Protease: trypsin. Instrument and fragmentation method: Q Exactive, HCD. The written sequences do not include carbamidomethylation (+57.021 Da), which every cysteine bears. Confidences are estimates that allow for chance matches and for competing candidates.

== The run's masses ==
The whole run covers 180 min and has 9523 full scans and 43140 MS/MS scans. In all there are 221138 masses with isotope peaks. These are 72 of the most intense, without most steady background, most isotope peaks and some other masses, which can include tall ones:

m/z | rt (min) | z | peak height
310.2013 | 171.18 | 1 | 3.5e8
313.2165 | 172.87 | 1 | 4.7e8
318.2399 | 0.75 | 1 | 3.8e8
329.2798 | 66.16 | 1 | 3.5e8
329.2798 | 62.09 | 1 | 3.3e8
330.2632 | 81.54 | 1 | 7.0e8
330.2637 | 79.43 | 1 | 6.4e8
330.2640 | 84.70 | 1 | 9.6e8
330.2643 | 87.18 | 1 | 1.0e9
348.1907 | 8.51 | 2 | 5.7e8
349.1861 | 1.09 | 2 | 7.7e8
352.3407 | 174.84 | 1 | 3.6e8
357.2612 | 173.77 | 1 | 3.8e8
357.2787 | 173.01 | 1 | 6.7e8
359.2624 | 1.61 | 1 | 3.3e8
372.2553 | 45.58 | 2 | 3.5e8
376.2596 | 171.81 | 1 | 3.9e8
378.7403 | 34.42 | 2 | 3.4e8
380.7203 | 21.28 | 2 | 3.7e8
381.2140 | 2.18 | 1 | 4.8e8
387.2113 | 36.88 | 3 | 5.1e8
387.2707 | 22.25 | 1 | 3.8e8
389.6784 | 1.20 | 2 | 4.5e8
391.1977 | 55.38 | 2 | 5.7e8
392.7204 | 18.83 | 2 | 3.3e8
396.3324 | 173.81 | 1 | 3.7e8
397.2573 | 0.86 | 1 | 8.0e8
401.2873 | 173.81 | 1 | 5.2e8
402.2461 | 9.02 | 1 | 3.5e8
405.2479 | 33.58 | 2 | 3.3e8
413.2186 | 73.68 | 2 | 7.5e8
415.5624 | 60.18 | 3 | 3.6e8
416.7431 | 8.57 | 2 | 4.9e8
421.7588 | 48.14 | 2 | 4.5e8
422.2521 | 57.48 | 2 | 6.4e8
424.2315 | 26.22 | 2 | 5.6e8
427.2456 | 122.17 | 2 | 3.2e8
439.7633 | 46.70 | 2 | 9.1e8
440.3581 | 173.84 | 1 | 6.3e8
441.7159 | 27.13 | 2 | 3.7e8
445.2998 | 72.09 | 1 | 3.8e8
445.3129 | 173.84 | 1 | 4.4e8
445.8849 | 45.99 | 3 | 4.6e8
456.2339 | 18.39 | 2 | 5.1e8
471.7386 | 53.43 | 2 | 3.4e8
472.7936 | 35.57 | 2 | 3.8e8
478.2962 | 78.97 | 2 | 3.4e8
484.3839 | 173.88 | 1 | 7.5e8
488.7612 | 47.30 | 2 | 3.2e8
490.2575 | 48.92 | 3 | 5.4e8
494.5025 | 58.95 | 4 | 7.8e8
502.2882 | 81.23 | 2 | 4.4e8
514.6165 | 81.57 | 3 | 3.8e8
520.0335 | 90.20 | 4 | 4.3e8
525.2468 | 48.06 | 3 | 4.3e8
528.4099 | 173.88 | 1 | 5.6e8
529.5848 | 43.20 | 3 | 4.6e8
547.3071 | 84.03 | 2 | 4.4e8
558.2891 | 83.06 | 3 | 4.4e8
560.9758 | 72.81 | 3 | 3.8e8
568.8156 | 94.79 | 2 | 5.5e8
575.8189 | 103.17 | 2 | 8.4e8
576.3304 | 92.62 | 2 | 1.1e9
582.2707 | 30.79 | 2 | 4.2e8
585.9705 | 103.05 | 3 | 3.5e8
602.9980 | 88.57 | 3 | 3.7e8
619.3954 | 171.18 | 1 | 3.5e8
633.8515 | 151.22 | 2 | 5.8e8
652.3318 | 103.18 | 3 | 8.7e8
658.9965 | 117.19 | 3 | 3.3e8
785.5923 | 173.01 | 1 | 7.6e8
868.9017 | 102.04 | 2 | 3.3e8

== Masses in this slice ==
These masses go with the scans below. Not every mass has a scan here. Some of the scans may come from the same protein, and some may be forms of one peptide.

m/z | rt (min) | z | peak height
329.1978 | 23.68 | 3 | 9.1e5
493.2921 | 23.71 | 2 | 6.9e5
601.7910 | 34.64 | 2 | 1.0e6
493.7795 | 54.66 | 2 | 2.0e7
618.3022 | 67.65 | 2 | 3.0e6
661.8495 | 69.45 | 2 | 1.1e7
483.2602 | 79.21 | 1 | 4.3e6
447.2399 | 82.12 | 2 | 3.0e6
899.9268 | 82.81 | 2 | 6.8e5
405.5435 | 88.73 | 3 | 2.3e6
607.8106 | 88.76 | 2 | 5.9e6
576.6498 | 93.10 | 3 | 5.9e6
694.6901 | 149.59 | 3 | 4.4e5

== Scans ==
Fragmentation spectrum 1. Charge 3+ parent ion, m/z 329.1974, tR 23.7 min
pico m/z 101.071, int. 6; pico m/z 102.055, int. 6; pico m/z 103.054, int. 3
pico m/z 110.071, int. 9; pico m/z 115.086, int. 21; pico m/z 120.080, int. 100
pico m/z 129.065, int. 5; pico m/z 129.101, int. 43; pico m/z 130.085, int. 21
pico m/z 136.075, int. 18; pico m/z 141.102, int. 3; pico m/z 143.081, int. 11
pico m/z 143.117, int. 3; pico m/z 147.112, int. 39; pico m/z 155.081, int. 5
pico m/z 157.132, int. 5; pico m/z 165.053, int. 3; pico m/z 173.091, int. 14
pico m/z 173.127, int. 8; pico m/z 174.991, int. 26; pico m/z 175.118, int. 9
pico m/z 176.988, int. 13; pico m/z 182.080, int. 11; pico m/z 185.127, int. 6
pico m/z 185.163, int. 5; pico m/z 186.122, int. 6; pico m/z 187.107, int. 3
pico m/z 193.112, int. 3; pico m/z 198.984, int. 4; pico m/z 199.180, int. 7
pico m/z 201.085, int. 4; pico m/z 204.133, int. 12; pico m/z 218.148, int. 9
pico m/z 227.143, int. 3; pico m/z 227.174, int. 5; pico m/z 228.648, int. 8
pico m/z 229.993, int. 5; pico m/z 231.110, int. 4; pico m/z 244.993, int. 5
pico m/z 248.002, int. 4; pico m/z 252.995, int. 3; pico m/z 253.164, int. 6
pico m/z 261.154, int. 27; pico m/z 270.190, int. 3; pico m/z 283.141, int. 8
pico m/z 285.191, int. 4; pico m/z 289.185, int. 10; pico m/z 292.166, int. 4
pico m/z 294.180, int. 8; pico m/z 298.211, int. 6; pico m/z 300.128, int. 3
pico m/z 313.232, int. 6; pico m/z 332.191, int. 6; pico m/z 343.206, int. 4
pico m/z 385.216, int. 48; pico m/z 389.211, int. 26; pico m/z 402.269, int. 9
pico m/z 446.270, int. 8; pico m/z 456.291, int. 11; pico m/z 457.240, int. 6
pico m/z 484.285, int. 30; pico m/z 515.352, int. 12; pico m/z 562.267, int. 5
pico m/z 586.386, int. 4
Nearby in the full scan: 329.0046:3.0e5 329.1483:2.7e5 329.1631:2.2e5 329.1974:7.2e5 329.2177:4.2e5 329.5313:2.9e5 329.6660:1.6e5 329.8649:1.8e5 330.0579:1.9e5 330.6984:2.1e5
Identified fragments: 129.101 is y1-H2O, 130.085 is y1-NH3, 147.112 is y1, 186.122 is y2-H2O, 187.107 is y2-NH3, 193.112 is b3 2+, 204.133 is y2, 253.164 is b2-NH3, 261.154 is y3, 270.190 is b2, 332.191 is y4, 385.216 is b3, 389.211 is y5, 456.291 is a4, 484.285 is b4
Call: IRDVIGAGGK 99%

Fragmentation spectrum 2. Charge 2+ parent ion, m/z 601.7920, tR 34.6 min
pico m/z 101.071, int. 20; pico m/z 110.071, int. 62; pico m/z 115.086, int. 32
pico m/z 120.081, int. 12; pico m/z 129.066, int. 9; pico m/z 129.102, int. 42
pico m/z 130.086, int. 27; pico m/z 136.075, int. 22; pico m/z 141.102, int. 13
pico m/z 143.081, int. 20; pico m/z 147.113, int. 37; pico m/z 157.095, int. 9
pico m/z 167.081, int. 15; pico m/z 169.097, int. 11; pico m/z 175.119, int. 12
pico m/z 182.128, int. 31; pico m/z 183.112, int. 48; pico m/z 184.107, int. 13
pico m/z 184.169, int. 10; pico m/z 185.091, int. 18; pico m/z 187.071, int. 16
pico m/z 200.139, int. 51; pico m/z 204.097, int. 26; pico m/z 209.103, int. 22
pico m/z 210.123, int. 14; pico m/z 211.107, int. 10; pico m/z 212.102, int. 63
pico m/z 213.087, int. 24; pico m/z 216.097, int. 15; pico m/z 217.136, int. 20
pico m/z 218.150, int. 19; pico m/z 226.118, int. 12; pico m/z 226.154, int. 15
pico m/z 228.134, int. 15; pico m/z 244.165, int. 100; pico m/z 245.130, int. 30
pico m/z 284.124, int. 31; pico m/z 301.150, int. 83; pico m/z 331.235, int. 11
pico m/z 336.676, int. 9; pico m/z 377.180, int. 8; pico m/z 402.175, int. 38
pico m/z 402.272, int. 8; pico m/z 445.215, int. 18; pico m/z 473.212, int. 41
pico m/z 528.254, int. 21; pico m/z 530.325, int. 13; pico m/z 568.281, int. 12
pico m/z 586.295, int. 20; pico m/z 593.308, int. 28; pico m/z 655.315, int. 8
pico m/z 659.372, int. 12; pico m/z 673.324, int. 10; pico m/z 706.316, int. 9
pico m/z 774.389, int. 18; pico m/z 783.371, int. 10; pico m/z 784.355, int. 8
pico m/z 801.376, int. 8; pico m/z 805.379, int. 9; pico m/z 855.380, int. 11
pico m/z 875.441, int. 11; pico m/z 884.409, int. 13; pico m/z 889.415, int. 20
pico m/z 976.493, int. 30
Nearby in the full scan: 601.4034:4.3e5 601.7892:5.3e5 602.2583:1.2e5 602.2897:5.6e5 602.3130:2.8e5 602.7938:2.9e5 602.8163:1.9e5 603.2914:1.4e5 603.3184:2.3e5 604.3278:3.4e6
Identified fragments: 101.071 is Imm-Q, 110.071 is Imm-H, 136.075 is Imm-Y, 187.071 is y2-NH3, 204.097 is y2, 284.124 is y3-NH3, 301.150 is y3, 402.175 is b3, 445.215 is a4, 473.212 is b4, 568.281 is b5-H2O, 586.295 is b5, 655.315 is b6-H2O, 673.324 is b6, 783.371 is b7-H2O, 784.355 is b7-NH3, 801.376 is b7, 884.409 is b8-H2O
Call: TYHALSQTPNA 99%

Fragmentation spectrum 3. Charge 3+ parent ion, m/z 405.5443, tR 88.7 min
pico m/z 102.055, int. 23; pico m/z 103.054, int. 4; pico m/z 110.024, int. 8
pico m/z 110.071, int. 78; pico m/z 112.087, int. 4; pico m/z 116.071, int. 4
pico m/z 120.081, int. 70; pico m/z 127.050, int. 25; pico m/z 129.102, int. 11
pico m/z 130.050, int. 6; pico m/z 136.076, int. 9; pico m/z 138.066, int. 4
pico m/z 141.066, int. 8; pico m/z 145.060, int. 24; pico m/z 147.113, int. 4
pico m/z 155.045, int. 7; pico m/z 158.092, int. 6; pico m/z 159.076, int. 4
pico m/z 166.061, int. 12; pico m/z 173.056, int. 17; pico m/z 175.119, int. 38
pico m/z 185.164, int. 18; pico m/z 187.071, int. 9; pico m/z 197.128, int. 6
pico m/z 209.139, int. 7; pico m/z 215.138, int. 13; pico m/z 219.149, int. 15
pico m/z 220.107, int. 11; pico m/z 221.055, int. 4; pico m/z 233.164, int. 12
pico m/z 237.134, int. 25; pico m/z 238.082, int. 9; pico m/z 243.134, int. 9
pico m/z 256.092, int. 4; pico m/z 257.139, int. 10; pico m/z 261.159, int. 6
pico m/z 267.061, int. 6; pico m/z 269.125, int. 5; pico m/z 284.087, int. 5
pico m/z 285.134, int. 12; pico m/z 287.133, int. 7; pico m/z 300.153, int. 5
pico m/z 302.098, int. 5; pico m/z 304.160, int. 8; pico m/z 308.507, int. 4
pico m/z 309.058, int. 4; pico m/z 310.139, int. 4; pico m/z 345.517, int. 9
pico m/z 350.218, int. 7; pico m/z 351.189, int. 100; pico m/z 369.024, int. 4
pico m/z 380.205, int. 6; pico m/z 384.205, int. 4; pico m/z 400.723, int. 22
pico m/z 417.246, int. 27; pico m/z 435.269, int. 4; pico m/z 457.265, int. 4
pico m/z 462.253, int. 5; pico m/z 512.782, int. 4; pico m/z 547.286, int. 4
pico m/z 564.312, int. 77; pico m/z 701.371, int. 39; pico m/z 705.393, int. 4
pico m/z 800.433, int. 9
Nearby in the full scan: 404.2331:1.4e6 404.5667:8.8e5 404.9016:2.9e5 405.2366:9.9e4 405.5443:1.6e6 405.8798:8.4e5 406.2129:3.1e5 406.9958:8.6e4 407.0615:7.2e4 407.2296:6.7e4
Identified fragments: 102.055 is Imm-E, 110.071 is Imm-H, 112.087 is Imm-R-NH3, 120.081 is Imm-F, 145.060 is a2, 155.045 is b2-H2O, 158.092 is y1-NH3, 159.076 is internal GE-CO, 173.056 is b2, 175.119 is y1, 187.071 is internal GE, 209.139 is internal VH-CO, 215.138 is internal EL-CO, 233.164 is internal FI-CO, 237.134 is internal VH, 243.134 is internal EL, 257.139 is internal HF-CO, 261.159 is internal FI, 284.087 is b3-H2O, 285.134 is internal HF, 287.133 is y2-NH3, 300.153 is internal GEL, 302.098 is b3, 304.160 is y2, 350.218 is internal LVH, 351.189 is y5 2+, 384.205 is internal VHF, 400.723 is y6 2+, 417.246 is y3, 457.265 is y7 2+, 512.782 is y8-H2O 2+, 547.286 is y4-NH3, 564.312 is y4, 701.371 is y5, 800.433 is y6
Call: DGELVHFIER 99%

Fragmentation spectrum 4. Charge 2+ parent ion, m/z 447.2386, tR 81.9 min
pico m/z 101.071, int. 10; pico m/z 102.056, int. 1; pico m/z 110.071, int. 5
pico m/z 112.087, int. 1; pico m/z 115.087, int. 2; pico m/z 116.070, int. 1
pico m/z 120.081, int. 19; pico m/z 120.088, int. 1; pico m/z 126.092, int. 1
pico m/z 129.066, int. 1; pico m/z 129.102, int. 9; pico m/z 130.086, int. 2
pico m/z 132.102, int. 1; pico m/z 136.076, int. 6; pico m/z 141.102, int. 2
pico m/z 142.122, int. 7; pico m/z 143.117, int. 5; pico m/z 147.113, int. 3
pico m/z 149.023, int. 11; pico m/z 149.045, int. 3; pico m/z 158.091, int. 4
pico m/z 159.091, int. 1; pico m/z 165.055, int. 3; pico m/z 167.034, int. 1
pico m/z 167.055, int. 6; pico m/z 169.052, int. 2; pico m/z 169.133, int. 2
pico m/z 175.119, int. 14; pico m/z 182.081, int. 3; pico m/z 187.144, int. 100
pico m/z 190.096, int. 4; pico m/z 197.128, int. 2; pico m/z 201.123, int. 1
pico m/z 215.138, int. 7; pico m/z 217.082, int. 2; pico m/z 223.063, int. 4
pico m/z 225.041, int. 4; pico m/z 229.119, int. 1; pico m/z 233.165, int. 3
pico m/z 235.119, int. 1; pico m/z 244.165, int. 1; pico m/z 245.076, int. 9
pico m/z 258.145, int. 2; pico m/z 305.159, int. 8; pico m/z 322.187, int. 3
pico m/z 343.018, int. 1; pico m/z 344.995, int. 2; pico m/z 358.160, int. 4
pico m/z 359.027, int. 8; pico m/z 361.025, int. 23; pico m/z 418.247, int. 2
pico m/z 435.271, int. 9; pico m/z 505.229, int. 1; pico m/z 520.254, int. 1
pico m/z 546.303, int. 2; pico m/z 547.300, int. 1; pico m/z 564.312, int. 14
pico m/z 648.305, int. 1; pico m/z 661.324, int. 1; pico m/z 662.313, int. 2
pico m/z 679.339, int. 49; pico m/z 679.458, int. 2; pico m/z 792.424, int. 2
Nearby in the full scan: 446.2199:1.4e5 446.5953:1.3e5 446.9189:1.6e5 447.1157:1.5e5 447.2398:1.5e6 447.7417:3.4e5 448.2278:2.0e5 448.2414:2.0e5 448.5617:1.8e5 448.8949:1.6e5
Identified fragments: 102.056 is Imm-E, 112.087 is Imm-R-NH3, 120.081 is Imm-F, 158.091 is y1-NH3, 175.119 is y1, 187.144 is a2, 197.128 is b2-H2O, 201.123 is internal ID-CO, 215.138 is b2, 217.082 is internal DE-CO, 229.119 is internal ID, 245.076 is internal DE, 305.159 is y2-NH3, 322.187 is y2, 358.160 is internal IDE, 418.247 is y3-NH3, 435.271 is y3, 505.229 is internal DELF, 546.303 is y4-H2O, 564.312 is y4, 661.324 is y5-H2O, 662.313 is y5-NH3, 679.339 is y5, 792.424 is y6
Call: TIDELFR 99%

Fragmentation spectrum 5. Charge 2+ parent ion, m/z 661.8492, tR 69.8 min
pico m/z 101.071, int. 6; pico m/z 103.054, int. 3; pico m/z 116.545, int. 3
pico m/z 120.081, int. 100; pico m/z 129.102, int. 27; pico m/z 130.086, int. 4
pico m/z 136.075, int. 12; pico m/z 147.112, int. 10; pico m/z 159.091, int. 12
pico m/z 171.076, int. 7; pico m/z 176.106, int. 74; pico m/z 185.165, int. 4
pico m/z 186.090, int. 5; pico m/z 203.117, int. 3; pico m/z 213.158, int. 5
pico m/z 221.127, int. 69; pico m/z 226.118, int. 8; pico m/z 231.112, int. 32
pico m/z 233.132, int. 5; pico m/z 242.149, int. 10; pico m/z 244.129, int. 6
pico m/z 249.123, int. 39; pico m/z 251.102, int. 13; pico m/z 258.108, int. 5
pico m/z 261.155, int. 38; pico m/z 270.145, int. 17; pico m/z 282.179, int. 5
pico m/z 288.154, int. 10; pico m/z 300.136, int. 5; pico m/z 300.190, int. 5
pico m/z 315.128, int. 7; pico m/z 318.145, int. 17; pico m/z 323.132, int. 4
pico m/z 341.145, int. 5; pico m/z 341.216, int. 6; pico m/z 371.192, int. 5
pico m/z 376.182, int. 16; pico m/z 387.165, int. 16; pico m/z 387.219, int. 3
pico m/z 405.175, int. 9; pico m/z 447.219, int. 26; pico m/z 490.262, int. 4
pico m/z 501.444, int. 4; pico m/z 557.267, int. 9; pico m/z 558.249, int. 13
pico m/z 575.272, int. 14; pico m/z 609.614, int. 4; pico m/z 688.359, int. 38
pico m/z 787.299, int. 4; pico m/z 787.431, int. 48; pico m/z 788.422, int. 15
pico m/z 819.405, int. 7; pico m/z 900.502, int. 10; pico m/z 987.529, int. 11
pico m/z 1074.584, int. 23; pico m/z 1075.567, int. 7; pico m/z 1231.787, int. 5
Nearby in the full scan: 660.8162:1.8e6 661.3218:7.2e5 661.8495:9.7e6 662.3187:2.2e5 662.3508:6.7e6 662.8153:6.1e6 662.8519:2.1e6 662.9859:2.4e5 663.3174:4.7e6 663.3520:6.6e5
Identified fragments: 101.071 is Imm-Q, 120.081 is Imm-F, 129.102 is y1-H2O, 130.086 is y1-NH3, 147.112 is y1, 185.165 is internal IV-CO, 213.158 is internal IV, 221.127 is a2, 231.112 is b2-H2O, 242.149 is internal LQ, 244.129 is y2-NH3, 249.123 is b2, 261.155 is y2, 270.145 is internal SSI-H2O, 282.179 is internal SIV-H2O, 288.154 is internal SSI, 300.190 is internal SIV, 315.128 is internal QAD, 318.145 is b3-H2O, 341.216 is internal VLQ, 376.182 is y3, 405.175 is b4-H2O, 447.219 is y4, 557.267 is y5-H2O, 558.249 is y5-NH3, 575.272 is y5, 688.359 is y6, 787.431 is y7, 900.502 is y8, 987.529 is y9, 1074.584 is y10
Call: FTSSIVLQADNK 99%

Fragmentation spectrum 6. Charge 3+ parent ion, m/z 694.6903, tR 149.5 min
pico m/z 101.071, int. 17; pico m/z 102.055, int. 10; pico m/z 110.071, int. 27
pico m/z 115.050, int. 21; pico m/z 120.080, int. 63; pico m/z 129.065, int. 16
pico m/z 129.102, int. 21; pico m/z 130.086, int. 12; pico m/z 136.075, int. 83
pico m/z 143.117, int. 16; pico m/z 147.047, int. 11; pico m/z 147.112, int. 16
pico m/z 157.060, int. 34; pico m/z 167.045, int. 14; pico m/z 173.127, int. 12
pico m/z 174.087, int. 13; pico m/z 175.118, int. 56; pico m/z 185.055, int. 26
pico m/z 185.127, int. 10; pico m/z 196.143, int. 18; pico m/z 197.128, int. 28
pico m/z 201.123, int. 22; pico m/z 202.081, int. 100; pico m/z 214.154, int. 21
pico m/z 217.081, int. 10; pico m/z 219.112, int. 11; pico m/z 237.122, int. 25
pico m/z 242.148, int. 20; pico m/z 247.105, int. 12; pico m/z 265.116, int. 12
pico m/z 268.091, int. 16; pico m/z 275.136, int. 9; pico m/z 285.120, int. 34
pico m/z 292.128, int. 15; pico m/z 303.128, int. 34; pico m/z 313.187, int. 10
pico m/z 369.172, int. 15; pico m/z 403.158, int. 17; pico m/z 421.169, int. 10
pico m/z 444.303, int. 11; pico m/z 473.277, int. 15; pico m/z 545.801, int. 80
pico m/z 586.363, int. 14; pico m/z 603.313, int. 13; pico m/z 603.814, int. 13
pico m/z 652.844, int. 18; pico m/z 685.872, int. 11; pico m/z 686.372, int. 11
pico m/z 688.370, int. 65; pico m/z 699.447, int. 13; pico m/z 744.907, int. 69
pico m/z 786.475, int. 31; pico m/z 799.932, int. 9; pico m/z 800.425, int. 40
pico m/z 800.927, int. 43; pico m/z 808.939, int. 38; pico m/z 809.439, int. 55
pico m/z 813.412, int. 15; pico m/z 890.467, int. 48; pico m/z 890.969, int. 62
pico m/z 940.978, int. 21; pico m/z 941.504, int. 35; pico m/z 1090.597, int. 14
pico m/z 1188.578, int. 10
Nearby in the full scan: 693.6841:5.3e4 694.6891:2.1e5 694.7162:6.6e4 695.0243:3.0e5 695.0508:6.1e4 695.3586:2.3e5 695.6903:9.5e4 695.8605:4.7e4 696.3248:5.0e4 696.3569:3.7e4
Identified fragments: 101.071 is Imm-Q, 102.055 is Imm-E, 120.080 is Imm-F, 136.075 is Imm-Y, 174.087 is a2, 175.118 is y1, 185.055 is b2-NH3, 185.127 is internal LA, 202.081 is b2, 214.154 is internal QL-CO, 237.122 is internal TY-CO, 242.148 is internal QL, 247.105 is internal TY-H2O, 265.116 is internal TY, 275.136 is a3, 285.120 is b3-H2O, 292.128 is internal YQ, 303.128 is b3, 313.187 is internal QLA, 444.303 is y3, 545.801 is y8 2+, 603.313 is y9 2+, 603.814 is y9 2+ M+1, 652.844 is y10 2+, 688.370 is y11 2+, 744.907 is y12 2+, 799.932 is y13-H2O 2+, 800.425 is y13-NH3 2+, 800.927 is y13-NH3 2+ M+1, 808.939 is y13 2+, 809.439 is y13 2+ M+1, 813.412 is y6-NH3, 890.467 is y14 2+, 890.969 is y14 2+ M+1, 1090.597 is y8
Call: SNTYQLAVDFLQEEIRR 99%

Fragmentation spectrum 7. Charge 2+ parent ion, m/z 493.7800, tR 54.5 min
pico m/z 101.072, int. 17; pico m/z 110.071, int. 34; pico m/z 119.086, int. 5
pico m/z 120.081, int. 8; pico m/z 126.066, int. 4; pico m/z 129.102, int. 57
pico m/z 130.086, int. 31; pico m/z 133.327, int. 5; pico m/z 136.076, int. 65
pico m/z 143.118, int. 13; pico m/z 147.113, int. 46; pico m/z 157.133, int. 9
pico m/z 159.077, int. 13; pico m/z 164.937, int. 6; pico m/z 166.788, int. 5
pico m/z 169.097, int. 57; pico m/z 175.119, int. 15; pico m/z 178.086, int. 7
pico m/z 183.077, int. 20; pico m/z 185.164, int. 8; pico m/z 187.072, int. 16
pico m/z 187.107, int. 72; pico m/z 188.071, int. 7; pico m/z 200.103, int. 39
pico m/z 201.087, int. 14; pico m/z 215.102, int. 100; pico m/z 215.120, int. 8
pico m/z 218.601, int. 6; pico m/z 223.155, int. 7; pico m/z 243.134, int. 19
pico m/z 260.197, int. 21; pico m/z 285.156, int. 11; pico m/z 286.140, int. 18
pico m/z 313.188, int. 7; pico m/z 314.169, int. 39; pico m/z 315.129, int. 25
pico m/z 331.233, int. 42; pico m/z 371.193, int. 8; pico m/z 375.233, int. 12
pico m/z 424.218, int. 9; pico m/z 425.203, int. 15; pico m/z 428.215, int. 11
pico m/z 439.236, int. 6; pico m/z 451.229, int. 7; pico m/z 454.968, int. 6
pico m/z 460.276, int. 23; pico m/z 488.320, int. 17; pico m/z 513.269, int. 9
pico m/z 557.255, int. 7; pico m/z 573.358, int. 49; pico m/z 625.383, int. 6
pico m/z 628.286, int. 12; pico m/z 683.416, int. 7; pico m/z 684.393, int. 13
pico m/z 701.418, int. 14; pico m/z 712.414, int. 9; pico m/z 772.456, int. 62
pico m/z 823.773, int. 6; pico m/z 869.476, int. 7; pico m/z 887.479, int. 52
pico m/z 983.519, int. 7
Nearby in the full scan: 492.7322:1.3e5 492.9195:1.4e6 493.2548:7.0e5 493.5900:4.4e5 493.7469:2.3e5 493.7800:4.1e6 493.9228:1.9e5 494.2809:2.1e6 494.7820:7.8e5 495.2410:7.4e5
Identified fragments: none
Call: no reliable match

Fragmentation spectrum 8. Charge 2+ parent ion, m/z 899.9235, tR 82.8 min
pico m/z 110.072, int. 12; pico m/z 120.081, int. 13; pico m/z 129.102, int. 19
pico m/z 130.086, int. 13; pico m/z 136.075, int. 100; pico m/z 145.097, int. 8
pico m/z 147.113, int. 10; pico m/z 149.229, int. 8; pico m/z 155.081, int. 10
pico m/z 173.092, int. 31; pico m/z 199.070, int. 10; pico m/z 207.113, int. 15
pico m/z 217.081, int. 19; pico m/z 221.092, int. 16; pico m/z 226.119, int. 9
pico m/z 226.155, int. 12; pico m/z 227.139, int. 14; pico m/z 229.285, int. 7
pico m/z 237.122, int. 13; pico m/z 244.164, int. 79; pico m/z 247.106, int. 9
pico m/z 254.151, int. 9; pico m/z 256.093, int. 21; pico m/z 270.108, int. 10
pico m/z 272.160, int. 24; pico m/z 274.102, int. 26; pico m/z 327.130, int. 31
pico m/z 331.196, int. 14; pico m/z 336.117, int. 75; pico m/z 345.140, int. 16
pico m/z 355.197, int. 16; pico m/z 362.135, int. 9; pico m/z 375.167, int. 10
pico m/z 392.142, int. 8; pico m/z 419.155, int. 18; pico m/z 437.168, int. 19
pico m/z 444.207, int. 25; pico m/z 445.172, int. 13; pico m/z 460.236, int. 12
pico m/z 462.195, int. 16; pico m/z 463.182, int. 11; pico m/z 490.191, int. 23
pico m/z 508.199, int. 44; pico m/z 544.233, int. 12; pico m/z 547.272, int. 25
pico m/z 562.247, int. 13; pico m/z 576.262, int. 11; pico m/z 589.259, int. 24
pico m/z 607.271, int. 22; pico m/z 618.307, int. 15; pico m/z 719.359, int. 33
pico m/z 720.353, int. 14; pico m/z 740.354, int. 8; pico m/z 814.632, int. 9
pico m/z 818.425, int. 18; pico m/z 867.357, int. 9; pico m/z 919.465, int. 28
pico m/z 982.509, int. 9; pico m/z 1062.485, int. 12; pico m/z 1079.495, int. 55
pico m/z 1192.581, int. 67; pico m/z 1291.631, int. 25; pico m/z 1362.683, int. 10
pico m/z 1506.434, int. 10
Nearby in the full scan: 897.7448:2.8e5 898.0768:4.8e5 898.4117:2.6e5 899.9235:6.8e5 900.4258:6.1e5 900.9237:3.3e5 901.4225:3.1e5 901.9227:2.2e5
Identified fragments: 129.102 is y1-H2O, 130.086 is y1-NH3, 136.075 is Imm-Y, 145.097 is internal TA-CO, 147.113 is y1, 155.081 is internal TA-H2O, 173.092 is internal TA, 199.070 is internal DT-H2O, 217.081 is internal DT, 221.092 is b2, 226.155 is y2-H2O, 227.139 is y2-NH3, 244.164 is y2, 254.151 is internal TAV-H2O, 256.093 is internal GDT-H2O, 272.160 is internal TAV, 274.102 is internal GDT, 336.117 is b3, 345.140 is internal GDTA, 355.197 is y3-H2O, 375.167 is internal LCT, 419.155 is b4-H2O, 437.168 is b4, 460.236 is y4, 490.191 is b5-H2O, 508.199 is b5, 547.272 is y5, 589.259 is b6-H2O, 607.271 is b6, 618.307 is y6, 719.359 is y7, 720.353 is b7, 818.425 is y8, 919.465 is y9, 1062.485 is b10-H2O, 1079.495 is y10, 1192.581 is y11, 1291.631 is y12, 1362.683 is y13
Call: YGDTAVLCTVTASSEPK 99%

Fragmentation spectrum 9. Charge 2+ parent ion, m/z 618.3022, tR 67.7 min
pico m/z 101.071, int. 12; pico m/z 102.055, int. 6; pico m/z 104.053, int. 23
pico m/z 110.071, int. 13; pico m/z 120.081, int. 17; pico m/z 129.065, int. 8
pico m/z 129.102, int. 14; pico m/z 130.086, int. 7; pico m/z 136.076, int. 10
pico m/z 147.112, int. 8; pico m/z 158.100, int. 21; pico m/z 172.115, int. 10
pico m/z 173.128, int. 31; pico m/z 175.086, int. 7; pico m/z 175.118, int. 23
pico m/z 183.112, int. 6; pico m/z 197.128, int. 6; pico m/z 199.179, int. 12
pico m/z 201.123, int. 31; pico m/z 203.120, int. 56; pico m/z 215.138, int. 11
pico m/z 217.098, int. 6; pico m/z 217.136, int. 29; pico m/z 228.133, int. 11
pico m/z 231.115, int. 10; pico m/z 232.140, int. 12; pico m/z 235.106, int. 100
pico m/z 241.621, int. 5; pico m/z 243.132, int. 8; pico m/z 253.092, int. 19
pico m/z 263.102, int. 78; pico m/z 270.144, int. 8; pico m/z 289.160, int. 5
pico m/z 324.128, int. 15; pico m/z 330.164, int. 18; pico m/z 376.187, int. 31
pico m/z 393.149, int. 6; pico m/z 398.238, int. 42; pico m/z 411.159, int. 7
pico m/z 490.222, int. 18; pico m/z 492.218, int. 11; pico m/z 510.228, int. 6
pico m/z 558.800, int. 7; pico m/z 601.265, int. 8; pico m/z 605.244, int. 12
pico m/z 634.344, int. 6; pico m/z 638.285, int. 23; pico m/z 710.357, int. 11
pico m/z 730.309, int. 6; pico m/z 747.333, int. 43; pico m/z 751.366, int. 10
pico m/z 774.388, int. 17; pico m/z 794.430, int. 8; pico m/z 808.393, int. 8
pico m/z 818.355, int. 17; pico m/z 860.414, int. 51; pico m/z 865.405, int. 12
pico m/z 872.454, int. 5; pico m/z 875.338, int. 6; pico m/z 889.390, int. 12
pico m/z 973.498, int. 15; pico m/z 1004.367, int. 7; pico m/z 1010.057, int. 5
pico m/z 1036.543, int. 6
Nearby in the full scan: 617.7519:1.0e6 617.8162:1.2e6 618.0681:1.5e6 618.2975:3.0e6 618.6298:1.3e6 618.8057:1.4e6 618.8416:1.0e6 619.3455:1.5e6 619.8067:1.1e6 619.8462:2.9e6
Identified fragments: 101.071 is Imm-Q, 102.055 is Imm-E, 120.081 is Imm-F, 175.118 is y1, 235.106 is a2, 263.102 is b2, 289.160 is y2, 376.187 is b3, 601.265 is y5-NH3, 730.309 is y6-NH3, 747.333 is y6, 860.414 is b7, 973.498 is y8
Call: DFILENQSNR 99%

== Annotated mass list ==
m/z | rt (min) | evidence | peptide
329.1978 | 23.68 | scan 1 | IRDVIGAGGK
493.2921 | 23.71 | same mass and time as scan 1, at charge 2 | IRDVIGAGGK
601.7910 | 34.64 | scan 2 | TYHALSQTPNA
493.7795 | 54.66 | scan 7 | unknown
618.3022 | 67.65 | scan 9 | DFILENQSNR
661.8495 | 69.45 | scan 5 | FTSSIVLQADNK
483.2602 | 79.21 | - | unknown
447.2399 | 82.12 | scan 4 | TIDELFR
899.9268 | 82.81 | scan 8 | YGDTAVLCTVTASSEPK
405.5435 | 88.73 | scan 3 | DGELVHFIER
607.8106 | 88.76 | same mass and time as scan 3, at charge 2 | DGELVHFIER
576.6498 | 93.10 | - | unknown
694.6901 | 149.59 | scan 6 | SNTYQLAVDFLQEEIRR